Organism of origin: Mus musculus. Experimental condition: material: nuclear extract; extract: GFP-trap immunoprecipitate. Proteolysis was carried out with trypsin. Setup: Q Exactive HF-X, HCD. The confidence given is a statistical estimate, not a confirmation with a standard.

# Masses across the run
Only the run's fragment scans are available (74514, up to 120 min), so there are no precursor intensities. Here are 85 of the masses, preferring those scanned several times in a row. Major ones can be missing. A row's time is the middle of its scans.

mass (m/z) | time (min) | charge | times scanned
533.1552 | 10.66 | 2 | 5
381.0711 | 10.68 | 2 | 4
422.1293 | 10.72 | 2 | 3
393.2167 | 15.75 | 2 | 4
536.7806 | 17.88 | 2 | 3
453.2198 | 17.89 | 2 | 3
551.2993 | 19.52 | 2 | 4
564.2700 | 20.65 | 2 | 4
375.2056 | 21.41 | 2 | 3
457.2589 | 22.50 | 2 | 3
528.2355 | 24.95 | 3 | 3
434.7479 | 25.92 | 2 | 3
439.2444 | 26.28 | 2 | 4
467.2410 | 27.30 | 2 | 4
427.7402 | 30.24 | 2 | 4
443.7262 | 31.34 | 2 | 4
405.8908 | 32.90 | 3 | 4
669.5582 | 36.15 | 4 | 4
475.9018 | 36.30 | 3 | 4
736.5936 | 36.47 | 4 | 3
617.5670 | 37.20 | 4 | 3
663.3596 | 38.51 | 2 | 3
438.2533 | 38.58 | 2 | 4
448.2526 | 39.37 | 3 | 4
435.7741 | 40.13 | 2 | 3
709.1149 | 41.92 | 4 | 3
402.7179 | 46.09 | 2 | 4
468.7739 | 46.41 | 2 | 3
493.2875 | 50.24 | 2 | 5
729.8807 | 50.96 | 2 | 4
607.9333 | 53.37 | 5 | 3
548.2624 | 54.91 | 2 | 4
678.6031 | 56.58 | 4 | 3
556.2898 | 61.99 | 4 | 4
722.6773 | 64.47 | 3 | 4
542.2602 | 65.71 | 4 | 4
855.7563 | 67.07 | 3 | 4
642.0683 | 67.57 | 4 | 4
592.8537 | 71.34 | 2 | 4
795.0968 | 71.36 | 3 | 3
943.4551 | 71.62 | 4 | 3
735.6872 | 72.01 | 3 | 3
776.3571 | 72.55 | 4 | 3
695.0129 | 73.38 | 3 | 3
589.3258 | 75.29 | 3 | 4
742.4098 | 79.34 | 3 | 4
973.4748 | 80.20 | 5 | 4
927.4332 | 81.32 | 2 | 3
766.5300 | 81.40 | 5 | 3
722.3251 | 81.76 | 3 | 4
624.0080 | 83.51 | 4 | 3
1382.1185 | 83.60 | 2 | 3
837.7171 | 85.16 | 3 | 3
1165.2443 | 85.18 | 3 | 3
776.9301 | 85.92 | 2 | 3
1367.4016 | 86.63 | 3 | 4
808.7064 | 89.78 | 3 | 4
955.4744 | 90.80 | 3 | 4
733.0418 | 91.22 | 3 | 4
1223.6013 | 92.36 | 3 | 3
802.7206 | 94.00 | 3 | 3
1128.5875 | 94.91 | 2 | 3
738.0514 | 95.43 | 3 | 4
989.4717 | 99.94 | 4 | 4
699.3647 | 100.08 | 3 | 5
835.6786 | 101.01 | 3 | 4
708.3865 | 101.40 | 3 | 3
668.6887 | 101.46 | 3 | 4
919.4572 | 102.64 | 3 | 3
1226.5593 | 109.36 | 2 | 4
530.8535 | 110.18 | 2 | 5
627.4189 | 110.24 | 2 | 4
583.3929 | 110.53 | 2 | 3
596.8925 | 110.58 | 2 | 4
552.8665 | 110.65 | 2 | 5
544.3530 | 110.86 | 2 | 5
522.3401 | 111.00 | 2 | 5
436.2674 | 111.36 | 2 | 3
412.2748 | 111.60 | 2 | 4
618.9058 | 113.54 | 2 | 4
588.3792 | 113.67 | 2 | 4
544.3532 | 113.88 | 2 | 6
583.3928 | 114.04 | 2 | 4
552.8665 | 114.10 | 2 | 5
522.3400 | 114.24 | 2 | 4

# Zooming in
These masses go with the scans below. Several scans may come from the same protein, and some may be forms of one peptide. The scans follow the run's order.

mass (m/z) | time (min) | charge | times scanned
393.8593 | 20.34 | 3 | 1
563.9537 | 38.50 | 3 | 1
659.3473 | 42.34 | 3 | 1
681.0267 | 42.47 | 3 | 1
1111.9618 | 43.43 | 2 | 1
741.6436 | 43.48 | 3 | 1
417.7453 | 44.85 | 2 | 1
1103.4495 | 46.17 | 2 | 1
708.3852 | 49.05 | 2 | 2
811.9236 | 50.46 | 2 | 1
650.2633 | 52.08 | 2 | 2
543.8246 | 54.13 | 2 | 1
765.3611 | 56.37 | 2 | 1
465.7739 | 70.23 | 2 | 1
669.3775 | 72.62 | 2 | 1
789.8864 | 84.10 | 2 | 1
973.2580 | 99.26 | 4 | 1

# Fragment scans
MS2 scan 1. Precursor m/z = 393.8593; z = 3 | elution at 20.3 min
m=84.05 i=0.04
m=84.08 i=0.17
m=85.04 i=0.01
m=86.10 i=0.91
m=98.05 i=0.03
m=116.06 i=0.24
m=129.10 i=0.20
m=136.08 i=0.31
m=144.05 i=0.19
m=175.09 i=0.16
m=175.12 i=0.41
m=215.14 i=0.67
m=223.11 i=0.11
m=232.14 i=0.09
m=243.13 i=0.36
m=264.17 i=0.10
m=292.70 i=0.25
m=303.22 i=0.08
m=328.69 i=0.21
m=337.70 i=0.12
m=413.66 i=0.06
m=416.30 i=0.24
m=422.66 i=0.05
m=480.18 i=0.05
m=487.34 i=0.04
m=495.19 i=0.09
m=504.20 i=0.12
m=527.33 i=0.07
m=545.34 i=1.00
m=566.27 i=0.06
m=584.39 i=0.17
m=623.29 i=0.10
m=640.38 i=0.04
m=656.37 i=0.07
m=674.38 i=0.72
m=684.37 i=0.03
Annotated peaks: -
Ranking: unidentified

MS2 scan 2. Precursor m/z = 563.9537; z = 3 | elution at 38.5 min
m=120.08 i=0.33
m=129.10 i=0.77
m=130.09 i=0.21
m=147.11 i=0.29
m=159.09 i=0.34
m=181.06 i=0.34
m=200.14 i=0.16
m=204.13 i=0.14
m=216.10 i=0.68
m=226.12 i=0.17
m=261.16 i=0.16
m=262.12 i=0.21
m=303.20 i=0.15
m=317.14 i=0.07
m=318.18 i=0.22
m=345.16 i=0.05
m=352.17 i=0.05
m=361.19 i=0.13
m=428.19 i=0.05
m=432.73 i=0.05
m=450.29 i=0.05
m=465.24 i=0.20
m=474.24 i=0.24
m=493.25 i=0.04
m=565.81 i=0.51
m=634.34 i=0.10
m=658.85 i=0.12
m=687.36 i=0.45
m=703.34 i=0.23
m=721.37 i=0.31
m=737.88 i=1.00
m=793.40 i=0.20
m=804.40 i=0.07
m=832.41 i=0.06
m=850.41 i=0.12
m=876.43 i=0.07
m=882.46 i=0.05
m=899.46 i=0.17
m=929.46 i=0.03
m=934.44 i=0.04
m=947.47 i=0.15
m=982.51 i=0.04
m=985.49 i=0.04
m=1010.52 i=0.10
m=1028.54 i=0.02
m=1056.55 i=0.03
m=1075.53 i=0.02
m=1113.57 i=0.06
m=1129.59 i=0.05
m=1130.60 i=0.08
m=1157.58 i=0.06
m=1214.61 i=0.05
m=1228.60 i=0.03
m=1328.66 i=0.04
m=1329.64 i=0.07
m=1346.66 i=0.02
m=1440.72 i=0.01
Annotated peaks: -
Ranking: no confident match

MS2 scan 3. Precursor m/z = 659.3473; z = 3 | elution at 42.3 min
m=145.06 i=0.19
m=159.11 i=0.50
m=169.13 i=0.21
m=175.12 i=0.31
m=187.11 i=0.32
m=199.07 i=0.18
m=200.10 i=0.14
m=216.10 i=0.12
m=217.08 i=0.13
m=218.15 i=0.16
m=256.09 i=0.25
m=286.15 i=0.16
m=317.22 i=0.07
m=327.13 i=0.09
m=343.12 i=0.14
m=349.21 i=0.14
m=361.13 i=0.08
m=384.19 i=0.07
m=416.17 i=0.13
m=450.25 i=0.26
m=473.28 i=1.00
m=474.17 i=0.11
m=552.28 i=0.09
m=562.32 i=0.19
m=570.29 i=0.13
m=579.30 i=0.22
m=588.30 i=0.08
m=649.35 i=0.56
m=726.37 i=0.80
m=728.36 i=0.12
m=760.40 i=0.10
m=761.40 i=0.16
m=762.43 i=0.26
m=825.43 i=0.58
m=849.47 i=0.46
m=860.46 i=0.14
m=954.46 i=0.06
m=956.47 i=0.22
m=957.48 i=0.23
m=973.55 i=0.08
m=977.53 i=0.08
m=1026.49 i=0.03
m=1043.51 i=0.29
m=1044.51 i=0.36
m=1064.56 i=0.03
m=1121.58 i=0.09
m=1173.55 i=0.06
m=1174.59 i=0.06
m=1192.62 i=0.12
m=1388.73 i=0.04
Annotated peaks: -
Ranking: unassigned

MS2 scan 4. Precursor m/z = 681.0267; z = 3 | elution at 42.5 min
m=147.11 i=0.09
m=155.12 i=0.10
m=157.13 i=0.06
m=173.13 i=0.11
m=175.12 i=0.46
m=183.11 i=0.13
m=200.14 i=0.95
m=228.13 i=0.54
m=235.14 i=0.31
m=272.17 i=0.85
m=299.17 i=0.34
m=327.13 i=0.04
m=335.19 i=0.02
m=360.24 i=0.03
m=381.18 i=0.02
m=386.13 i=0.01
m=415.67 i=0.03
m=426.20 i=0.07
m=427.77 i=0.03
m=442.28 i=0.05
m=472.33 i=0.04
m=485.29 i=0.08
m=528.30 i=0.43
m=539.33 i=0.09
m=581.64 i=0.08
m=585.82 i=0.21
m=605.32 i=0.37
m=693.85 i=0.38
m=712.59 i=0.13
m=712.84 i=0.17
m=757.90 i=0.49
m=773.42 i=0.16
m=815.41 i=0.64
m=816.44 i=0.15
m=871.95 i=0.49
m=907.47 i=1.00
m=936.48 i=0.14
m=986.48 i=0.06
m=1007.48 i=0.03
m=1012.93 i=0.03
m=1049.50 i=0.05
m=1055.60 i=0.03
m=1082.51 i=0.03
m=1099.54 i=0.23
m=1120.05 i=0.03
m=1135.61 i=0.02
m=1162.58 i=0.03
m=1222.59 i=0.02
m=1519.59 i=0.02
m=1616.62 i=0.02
Annotated peaks:
  175.12 y1
  200.14 a2
  228.13 b2
  299.17 b3
  427.77 y7++
  472.33 y4
  528.30 y9++
  581.64 y15+++
  585.82 y10++
  605.32 y16+++
  693.85 y12++
  757.90 y13++
  815.41 y14++
  871.95 y15++
  907.47 y16++
  986.48 b9
  1055.60 y9
Ranking:
1. NIALDKTDDSNPREAILR, 0.99

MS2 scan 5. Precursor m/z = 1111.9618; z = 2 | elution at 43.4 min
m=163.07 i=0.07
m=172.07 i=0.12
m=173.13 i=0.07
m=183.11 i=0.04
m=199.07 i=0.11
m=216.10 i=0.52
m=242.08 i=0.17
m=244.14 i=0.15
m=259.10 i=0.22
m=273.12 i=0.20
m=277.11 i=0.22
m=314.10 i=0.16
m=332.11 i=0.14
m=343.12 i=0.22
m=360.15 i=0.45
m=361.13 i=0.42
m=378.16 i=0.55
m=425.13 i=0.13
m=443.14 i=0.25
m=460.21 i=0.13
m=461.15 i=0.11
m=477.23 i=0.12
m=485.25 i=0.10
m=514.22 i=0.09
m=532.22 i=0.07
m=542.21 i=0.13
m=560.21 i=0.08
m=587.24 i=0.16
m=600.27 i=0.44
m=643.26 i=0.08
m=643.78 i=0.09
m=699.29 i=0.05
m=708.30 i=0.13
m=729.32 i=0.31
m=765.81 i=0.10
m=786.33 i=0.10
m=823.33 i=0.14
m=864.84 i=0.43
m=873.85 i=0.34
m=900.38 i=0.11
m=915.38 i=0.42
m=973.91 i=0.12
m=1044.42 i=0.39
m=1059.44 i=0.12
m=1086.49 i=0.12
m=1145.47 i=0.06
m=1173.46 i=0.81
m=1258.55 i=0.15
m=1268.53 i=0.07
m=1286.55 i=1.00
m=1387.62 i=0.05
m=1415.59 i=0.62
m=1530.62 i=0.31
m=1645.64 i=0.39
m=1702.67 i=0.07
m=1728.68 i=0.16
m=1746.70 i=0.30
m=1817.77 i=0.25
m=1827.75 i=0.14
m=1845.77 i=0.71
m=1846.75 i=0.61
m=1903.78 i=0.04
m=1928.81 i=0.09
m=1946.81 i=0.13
Annotated peaks:
  163.07 y2
  172.07 internal-NG
  216.10 internal-TN
  244.14 b2
  259.10 y3-H2O
  273.12 internal-TNG
  277.11 y3
  314.10 internal-SDE-H2O
  332.11 internal-SDE
  360.15 y4-H2O
  361.13 y4-NH3
  378.16 y4
  460.21 y5-NH3
  461.15 internal-EDDT
  477.23 y5
  485.25 b5
  587.24 b11++
  600.27 b6
  643.78 b12++
  699.29 b13-H2O++
  708.30 b13++
  729.32 b7
  765.81 b14++
  786.33 b8
  823.33 b15++
  864.84 b16-H2O++
  873.85 b16++
  915.38 b9
  973.91 b18++
  1044.42 b10
  1059.44 b20++
  1145.47 a11
  1173.46 b11
  1258.55 a12
  1268.53 b12-H2O
  1286.55 b12
  1415.59 b13
  1530.62 b14
  1645.64 b15
  1728.68 b16-H2O
  1746.70 b16
  1817.77 a17
  1827.75 b17-H2O
  1845.77 b17
  1928.81 b18-H2O
  1946.81 b18
Ranking:
1. RSGPSDEGEEEIEDDTVTNGS, 0.99

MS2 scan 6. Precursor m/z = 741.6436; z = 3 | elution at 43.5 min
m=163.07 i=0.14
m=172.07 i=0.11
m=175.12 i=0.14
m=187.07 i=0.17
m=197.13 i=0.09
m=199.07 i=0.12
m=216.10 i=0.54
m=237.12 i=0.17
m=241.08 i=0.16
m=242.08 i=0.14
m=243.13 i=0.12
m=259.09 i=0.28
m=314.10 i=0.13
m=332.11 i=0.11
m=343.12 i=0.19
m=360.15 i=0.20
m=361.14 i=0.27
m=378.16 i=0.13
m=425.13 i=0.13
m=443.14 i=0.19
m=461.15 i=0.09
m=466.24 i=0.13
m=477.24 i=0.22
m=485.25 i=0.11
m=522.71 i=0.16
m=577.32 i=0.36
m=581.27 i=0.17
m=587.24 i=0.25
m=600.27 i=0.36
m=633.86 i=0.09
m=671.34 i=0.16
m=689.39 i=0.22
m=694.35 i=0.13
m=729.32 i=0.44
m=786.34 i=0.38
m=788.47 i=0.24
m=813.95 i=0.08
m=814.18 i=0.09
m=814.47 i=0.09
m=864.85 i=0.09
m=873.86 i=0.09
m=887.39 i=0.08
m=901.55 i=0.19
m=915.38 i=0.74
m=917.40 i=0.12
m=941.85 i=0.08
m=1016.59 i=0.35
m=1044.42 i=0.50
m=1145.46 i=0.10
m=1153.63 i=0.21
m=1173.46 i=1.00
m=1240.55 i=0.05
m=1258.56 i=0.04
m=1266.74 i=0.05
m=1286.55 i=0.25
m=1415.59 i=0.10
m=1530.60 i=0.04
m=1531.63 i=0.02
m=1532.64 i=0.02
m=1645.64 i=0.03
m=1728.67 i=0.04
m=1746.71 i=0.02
The same neutral mass as scan 5, in a different charge state and at about the same time. Recurring here: that scan's b10, b11, b11++, b12, b13, b15, y2 and y4.
Annotated peaks:
  163.07 y2
  172.07 internal-NG
  187.07 internal-EG
  241.08 internal-EE-H2O
  243.13 internal-EI
  259.09 internal-EE
  314.10 internal-SDE-H2O
  332.11 internal-SDE
  360.15 y4-H2O
  361.14 y4-NH3
  378.16 y4
  461.15 internal-EDDT
  485.25 b5
  522.71 b10++
  587.24 b11++
  600.27 b6
  729.32 b7
  786.34 b8
  864.85 b16-H2O++
  887.39 a9
  915.38 b9
  1044.42 b10
  1145.46 a11
  1173.46 b11
  1258.56 a12
  1286.55 b12
  1415.59 b13
  1645.64 b15
Ranking:
1. RSGPSDEGEEEIEDDTVTNGS, 0.99
Likely interfering peptide: SQIHDIVLVGGSTR/2 at m/z 741.41, with y1 175.12, b2 216.10, b4 466.24, y5 477.24, b5 581.27, y7 689.39, b6 694.35, y8 788.47, y9 901.55, y11 1153.63

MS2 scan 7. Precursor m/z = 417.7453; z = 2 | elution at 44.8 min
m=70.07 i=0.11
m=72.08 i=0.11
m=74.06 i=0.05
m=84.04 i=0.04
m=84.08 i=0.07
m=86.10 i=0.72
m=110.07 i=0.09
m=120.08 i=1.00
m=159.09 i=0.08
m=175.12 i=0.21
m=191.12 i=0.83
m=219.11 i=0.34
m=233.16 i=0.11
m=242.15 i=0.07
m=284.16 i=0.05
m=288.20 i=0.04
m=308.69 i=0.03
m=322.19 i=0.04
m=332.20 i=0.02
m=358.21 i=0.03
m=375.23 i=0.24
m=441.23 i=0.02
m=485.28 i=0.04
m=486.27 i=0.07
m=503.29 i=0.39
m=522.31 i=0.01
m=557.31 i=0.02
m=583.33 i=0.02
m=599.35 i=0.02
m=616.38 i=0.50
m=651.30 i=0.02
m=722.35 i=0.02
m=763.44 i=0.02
Annotated peaks:
  84.04 Q-NH3 immonium
  86.10 L/I immonium
  120.08 F immonium
  175.12 y1
  191.12 a2
  219.11 b2
  242.15 internal-LQ
  288.20 y2
  308.69 y5++
  332.20 b3
  358.21 y3-NH3
  375.23 y3
  485.28 y4-H2O
  486.27 y4-NH3
  503.29 y4
  599.35 y5-NH3
  616.38 y5
  763.44 y6
Ranking:
1. AFLQSLR, 0.99

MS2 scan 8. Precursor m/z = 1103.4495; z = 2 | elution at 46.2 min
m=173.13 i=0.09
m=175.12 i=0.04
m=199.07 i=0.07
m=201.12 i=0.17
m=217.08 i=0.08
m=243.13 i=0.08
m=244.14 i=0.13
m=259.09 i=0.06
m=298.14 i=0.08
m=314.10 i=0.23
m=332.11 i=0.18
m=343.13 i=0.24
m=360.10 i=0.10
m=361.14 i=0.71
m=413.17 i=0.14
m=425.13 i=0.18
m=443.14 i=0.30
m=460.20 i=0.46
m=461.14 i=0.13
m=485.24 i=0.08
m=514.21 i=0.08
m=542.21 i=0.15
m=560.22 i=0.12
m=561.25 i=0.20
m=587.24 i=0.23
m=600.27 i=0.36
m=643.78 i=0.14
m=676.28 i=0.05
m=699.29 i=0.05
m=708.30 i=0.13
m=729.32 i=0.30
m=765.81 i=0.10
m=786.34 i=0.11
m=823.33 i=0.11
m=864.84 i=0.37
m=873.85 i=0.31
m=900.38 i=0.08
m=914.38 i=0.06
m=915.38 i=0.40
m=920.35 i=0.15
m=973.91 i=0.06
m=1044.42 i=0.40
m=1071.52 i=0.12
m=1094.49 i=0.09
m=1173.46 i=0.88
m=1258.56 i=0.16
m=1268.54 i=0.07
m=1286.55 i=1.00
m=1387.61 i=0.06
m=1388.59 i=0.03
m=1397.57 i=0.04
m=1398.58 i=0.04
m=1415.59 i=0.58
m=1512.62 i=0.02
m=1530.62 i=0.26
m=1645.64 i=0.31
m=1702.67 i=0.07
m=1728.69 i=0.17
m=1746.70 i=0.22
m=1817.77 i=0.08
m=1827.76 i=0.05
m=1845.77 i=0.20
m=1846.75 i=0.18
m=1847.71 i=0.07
Against scan 6, the neutral mass is about 17.02 Da lighter. The peaks in common include that scan's b8, b9, b10, b11, b11++, b12, b13 and b15. Shifted by that mass: scan 6's y4 to 361.14.
Annotated peaks:
  173.13 internal-TV-CO
  199.07 internal-TN[Ammonia-loss]
  201.12 internal-TV
  217.08 internal-DT
  243.13 internal-EI
  244.14 b2
  259.09 internal-EE
  298.14 internal-VTN[Ammonia-loss]
  314.10 internal-SDE-H2O
  332.11 internal-SDE
  343.13 y4-H2O
  360.10 internal-EDD
  361.14 y4
  460.20 y5
  485.24 b5
  561.25 y6
  587.24 b11++
  600.27 b6
  643.78 b12++
  676.28 y7
  699.29 b13-H2O++
  708.30 b13++
  729.32 b7
  765.81 b14++
  786.34 b8
  823.33 b15++
  864.84 b16-H2O++
  873.85 b16++
  914.38 b17-H2O++
  915.38 b9
  920.35 y9
  973.91 b18++
  1044.42 b10
  1173.46 b11
  1258.56 a12
  1268.54 b12-H2O
  1286.55 b12
  1397.57 b13-H2O
  1398.58 b13-H2O 13C
  1415.59 b13
  1530.62 b14
  1645.64 b15
  1728.69 b16-H2O
  1746.70 b16
  1817.77 a17
  1827.76 b17-H2O
  1845.77 b17
Ranking:
1. RSGPSDEGEEEIEDDTVTN[Ammonia-loss]GS, 0.70

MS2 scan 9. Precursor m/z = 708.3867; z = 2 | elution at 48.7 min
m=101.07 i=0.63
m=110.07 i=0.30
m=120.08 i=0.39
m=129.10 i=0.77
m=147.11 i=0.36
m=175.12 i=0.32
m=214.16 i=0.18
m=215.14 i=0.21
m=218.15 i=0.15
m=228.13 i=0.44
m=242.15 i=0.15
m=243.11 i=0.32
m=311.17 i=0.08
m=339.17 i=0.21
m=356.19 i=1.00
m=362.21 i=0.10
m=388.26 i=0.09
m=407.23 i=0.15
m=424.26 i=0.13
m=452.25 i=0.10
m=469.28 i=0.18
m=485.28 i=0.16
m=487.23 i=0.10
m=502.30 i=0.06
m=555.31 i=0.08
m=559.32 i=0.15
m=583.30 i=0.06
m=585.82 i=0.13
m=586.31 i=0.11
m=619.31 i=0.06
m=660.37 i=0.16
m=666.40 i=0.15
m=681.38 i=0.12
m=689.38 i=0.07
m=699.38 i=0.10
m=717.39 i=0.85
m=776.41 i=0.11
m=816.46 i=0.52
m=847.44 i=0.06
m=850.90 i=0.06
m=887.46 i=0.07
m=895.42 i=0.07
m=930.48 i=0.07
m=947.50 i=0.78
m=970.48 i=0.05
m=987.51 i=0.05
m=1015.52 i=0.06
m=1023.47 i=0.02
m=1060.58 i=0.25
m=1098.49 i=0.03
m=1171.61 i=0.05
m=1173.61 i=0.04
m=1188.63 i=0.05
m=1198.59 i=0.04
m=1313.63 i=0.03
Annotated peaks:
  101.07 Q immonium
  129.10 y1-H2O
  147.11 y1
  214.16 internal-QI-CO
  218.15 y2
  228.13 b2
  242.15 internal-QI
  243.11 internal-NQ
  339.17 b3-NH3
  356.19 b3
  388.26 y4
  452.25 b4-NH3
  469.28 b4
  487.23 internal-NQIM
  502.30 y5
  559.32 y6
  585.82 y12-H2O++
  586.31 y12-NH3++
  660.37 y7
  681.38 b6-H2O
  699.38 b6
  717.39 y8
  816.46 y9
  930.48 y10-NH3
  947.50 y10
  1060.58 y11
  1171.61 y12-NH3
  1188.63 y12
Ranking:
1. LNQIMVGTGNGLAK, 0.99

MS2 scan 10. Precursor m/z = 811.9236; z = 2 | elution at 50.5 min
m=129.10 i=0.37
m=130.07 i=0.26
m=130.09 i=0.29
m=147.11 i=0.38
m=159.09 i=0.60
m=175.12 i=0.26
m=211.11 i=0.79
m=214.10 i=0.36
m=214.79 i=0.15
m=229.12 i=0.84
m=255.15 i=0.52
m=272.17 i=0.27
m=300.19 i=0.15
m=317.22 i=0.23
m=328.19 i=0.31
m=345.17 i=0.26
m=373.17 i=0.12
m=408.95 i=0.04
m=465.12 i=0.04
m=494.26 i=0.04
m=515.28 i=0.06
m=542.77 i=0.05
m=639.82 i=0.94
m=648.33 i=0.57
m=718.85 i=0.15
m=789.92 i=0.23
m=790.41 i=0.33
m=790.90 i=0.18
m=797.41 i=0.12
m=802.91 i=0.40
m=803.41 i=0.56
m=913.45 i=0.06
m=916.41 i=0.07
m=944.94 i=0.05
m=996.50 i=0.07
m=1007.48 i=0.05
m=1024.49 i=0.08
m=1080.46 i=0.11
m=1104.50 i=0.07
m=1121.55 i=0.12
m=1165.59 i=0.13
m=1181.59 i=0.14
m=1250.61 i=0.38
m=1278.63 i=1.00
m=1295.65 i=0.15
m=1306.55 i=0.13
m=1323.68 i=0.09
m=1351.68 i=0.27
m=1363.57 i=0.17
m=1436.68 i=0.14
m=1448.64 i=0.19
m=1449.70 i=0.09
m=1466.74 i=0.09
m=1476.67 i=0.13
Annotated peaks:
  159.09 W immonium
  175.12 y1
  211.11 b2-H2O
  229.12 b2
  255.15 y2-NH3
  272.17 y2
  300.19 a3
  328.19 b3
  494.26 y8++
  515.28 y4
  542.77 y9-NH3++
  639.82 y11-NH3++
  648.33 y11++
  802.91 parent-H2O++
  803.41 parent-NH3++
  1165.59 b11
  1181.59 y10-NH3
  1278.63 y11-NH3
  1295.65 y11
  1323.68 a12
  1351.68 b12
Ranking:
1. [Acetyl]-SVVPPNRSQTGWPR, 0.99

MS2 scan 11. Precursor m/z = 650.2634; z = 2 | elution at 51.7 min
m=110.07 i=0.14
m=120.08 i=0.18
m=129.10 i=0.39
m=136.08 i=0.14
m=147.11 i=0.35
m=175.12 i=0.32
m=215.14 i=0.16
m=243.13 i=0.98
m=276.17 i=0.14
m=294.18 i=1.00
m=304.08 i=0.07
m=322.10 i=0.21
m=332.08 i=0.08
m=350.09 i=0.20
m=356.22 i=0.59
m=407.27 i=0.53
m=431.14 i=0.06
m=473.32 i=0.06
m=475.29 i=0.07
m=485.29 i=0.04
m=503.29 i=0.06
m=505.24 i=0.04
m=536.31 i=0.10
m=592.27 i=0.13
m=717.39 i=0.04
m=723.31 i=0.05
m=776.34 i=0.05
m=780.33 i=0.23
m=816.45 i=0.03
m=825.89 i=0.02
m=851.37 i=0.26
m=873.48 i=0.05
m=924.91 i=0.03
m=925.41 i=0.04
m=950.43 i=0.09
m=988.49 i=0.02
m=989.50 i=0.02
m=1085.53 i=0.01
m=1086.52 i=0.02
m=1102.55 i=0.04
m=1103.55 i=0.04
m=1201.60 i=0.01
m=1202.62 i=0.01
Annotated peaks: -
Ranking: unassigned
Seems to contain ions of: EAAQVDMVNDGVEDLRGK/3 at m/z 649.31, with y1 147.11, y4 473.32, y6 717.39, y7 816.45, y8 873.48, y10 1102.55

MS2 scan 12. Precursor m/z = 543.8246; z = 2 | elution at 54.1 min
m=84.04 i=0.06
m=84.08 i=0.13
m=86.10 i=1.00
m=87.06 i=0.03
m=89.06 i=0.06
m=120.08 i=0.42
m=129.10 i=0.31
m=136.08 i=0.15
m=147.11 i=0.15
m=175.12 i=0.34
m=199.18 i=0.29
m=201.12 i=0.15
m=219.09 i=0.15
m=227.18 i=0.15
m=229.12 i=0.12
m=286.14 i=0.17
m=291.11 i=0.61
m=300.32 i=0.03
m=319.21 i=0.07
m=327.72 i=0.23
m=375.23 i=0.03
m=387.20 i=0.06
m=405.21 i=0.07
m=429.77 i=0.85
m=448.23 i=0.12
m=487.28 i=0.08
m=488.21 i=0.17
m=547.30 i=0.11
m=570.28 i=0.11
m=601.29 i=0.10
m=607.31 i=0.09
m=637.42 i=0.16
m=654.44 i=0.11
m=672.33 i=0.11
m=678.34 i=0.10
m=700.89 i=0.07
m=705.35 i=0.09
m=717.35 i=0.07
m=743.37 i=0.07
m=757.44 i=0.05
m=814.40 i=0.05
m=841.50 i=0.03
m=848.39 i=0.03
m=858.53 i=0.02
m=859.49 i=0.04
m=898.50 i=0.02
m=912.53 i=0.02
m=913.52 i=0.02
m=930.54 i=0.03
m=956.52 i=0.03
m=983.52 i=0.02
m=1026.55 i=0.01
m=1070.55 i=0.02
Annotated peaks:
  86.10 L/I immonium
  120.08 F immonium
  175.12 y1
  199.18 internal-LL-CO
  201.12 a2
  227.18 internal-LL
  229.12 b2
  286.14 b3
  319.21 y5-NH3++
  327.72 y5++
  429.77 y7++
  487.28 y8++
  637.42 y5-NH3
  654.44 y5
  841.50 y7-NH3
  858.53 y7
  912.53 b8
  956.52 y8-NH3
Ranking:
1. LDGFPLLRR, 0.98
Likely interfering peptide: SREDLAAAVSVSTKFPAYEK/4 at m/z 543.04, with y1 147.11, b4 488.21, b5 601.29, y5 607.31, b6 672.33, b7 743.37, b8 814.40, y8 983.52, y9 1070.55

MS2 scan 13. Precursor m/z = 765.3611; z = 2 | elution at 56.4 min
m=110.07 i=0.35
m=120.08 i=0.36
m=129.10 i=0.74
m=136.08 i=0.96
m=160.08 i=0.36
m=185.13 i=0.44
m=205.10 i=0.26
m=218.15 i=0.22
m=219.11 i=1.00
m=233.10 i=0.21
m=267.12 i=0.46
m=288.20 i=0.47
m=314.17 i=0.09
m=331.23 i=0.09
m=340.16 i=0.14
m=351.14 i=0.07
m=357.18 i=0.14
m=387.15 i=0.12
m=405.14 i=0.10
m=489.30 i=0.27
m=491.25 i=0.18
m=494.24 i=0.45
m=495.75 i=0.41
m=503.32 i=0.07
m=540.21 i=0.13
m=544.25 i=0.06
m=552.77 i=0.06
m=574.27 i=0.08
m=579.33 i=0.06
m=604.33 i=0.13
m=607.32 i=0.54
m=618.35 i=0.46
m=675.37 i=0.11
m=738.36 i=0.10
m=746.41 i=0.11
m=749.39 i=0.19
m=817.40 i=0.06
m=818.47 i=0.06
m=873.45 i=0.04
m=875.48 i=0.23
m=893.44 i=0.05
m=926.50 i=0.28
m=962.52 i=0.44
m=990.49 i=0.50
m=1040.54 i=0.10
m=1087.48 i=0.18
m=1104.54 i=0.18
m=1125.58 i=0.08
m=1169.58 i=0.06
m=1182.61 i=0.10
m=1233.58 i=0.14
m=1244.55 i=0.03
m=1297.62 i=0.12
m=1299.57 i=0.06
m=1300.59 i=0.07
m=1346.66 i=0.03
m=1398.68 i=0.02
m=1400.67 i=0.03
Annotated peaks:
  129.10 y1-H2O
  136.08 Y immonium
  205.10 a2
  218.15 y2
  233.10 b2
  331.23 y3
  405.14 b4
  503.32 y5
  818.47 y8
  875.48 y9
  962.52 y10
  1125.58 y11
  1182.61 y12
  1297.62 y13
  1398.68 y14
Ranking:
1. MTDGYSGSDLTALAK, 0.98
Likely interfering peptide: LAIENPM[Oxidation]AALSAEGK/2 at m/z 765.90, with b2 185.13, y5 491.25, y6 604.33, y7 675.37, y8 746.41, y9 893.44, y10 990.49, y11 1104.54, y12 1233.58, y13 1346.66

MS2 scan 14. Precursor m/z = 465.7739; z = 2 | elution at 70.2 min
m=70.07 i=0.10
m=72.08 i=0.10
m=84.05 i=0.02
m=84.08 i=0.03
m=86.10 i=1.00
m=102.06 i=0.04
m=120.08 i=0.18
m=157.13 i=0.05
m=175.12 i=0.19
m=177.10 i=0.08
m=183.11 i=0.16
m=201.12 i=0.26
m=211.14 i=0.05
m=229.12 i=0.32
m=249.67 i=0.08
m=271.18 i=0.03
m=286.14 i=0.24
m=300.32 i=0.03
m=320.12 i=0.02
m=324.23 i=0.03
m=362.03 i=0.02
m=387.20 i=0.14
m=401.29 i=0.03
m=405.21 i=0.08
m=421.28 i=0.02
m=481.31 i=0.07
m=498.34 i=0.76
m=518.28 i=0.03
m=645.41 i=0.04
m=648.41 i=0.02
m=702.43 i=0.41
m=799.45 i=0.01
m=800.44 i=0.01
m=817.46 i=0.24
Relative to scan 12, the neutral mass is about 156.10 Da lighter. Recurring here: that scan's b2, b3 and y1. Moved by the same mass, divided by the ion's charge: scan 12's y5 to 498.34 (y4 here), y5++ to 249.67 (y4++ here), y7 to 702.43 (y6 here).
Annotated peaks:
  70.07 P immonium
  86.10 L/I immonium
  120.08 F immonium
  175.12 y1
  201.12 a2
  211.14 internal-PL
  229.12 b2
  249.67 y4++
  271.18 y2-NH3
  286.14 b3
  320.12 internal-DGF
  324.23 internal-PLL
  401.29 y3
  481.31 y4-NH3
  498.34 y4
  645.41 y5
  702.43 y6
  799.45 y7-H2O
  800.44 y7-NH3
  817.46 y7
Ranking:
1. LDGFPLLR, 0.99

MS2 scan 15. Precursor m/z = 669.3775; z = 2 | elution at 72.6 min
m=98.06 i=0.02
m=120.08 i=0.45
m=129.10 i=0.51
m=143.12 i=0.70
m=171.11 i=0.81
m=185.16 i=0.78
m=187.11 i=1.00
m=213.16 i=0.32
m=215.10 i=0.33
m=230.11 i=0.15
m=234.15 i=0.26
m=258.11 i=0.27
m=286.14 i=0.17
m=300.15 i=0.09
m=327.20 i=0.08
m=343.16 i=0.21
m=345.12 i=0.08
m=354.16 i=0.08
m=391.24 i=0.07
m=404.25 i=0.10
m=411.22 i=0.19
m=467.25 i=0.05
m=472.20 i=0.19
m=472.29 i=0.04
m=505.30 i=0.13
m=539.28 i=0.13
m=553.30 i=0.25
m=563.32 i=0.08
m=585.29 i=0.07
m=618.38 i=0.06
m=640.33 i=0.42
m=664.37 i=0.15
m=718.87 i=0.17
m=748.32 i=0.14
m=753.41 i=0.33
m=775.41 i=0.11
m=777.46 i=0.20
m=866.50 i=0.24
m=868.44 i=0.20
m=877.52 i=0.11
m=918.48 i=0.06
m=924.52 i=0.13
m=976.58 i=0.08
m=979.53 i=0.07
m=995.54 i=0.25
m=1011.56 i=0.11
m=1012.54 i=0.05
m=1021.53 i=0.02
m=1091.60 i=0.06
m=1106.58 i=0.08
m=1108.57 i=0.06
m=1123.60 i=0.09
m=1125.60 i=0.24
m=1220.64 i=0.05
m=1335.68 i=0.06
Annotated peaks:
  120.08 F immonium
  129.10 y1-H2O
  185.16 a2
  213.16 b2
  327.20 b3
  391.24 y3
  563.32 y5
  664.37 y6
  777.46 y7
  924.52 y8
  1011.56 y9
  1108.57 y10-NH3
  1125.60 y10
Ranking:
1. LVNSFLTTAMLK, 0.99
Likely interfering peptide: VAVGELTDEDVKMITGLSK/3 at m/z 669.02, with b2 171.11, y2 234.15, y4 404.25, y5 505.30, y6 618.38, y8 877.52, y9 976.58, y12 1335.68

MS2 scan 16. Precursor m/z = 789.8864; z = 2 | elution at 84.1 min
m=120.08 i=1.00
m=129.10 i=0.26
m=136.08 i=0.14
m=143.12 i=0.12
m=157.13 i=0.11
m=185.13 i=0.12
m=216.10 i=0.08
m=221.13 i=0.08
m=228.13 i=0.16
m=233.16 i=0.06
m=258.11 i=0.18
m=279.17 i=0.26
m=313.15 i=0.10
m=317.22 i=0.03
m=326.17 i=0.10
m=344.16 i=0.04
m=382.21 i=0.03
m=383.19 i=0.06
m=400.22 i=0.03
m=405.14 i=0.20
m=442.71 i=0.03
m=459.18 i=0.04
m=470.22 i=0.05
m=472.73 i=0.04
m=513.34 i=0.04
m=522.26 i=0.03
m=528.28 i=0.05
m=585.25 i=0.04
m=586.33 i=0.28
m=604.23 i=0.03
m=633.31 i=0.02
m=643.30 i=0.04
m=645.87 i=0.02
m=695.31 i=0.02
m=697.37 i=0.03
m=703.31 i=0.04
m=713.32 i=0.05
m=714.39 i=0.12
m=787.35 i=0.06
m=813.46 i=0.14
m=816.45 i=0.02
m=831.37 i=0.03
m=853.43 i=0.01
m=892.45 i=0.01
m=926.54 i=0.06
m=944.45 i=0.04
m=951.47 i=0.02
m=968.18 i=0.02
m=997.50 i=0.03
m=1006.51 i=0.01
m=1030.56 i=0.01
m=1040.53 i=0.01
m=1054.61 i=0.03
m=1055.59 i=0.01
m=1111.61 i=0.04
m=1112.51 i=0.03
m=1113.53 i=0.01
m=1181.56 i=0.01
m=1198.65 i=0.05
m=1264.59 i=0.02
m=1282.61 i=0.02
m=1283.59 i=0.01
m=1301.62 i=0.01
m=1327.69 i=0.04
Annotated peaks:
  120.08 F immonium
  157.13 a2
  185.13 b2
  279.17 y2
  326.17 internal-PLD
  344.16 internal-SQQ
  382.21 b4-H2O
  383.19 b4-NH3
  400.22 b4
  459.18 internal-SQQD
  528.28 b5
  643.30 b6
  713.32 b7-NH3
  787.35 b8
  997.50 b10
  1112.51 b11
  1181.56 b12-H2O
  1282.61 b13-H2O
  1283.59 b13-NH3
Ranking:
1. ALSQQDSGPLDSTFI, 0.99

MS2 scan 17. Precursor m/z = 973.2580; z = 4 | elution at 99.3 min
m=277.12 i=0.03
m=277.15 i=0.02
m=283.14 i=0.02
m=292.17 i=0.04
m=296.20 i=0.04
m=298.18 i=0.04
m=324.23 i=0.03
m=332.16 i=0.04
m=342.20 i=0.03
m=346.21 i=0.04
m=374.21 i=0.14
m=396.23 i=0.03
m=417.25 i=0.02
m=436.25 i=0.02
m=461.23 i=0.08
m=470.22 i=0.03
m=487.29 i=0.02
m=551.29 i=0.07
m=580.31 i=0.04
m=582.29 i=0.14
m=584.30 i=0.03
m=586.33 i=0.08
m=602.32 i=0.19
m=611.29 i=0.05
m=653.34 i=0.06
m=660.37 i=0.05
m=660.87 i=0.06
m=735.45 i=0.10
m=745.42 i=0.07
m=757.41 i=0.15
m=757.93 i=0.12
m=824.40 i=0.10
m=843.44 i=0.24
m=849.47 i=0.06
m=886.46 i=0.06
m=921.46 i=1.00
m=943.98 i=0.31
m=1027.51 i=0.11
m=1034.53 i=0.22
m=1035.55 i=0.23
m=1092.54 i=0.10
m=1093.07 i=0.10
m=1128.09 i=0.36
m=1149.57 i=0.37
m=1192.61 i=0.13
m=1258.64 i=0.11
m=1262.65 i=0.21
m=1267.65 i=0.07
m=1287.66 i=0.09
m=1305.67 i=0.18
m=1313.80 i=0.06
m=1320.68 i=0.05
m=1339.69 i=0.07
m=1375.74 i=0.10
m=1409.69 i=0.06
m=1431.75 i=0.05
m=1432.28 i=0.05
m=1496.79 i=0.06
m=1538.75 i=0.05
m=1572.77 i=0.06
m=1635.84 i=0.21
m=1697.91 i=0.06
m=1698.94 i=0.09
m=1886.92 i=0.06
Annotated peaks:
  277.15 internal-YI
  298.18 internal-SIP
  324.23 internal-IPL
  332.16 internal-APY
  342.20 internal-IID
  374.21 internal-PYI
  396.23 internal-PLGQ
  461.23 y7++
  470.22 b4
  551.29 y4
  582.29 internal-PLGQAD
  602.32 internal-PYIID
  653.34 b13++
  824.40 y6
  886.46 b18++
  921.46 y7
  943.98 b19++
  1027.51 b21-NH3++
  1034.53 y8
  1128.09 b23++
  1149.57 y9
  1262.65 y10
  1287.66 b13-H2O
  1305.67 b13
  1375.74 y11
  1635.84 y13
Ranking:
1. GQHFGLGSLAHSIPLGQADPSLAPYIIDLPSWTQFR, 0.90

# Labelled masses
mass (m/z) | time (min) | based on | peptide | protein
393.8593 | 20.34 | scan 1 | unknown | -
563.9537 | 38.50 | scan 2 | unknown | -
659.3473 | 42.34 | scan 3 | unknown | -
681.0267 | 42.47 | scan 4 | NIALDKTDDSNPREAILR | Wdr70
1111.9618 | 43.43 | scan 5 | RSGPSDEGEEEIEDDTVTNGS | Snrpa1
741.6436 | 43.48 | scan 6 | RSGPSDEGEEEIEDDTVTNGS | Snrpa1
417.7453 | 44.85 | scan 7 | AFLQSLR | Sapcd2
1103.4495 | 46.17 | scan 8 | RSGPSDEGEEEIEDDTVTN[Ammonia-loss]GS (uncertain) | Snrpa1, if the peptide is right
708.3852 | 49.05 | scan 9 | LNQIMVGTGNGLAK | Wdr70
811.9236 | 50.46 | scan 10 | [Acetyl]-SVVPPNRSQTGWPR | Nudt21
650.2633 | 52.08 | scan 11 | unknown | -
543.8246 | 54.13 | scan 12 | LDGFPLLRR | Snrpa1
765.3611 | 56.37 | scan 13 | MTDGYSGSDLTALAK | Spast
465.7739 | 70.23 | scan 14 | LDGFPLLR | Snrpa1
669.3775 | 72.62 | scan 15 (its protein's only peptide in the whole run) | LVNSFLTTAMLK | Kansl1 (rests on one peptide)
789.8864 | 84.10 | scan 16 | ALSQQDSGPLDSTFI | Sapcd2
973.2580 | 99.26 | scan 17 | GQHFGLGSLAHSIPLGQADPSLAPYIIDLPSWTQFR | Dtx2

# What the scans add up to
- Scans 4 and 9: 2 peptides of WD repeat-containing protein 70 (Wdr70, Q3TWF6). These scans cover residues 486-499 and 594-611 of its 657 residues.
- Scans 5, 6, 12 and 14: 3 peptides of U2 small nuclear ribonucleoprotein A' (Snrpa1, P57784). These scans cover residues 57-65 and 235-255 of its 255 residues. Scan 8 may belong here too.
- Scans 7 and 16: 2 peptides of Suppressor APC domain-containing protein 2 (Sapcd2, Q9D818). These scans cover residues 27-33 and 377-391 of its 391 residues.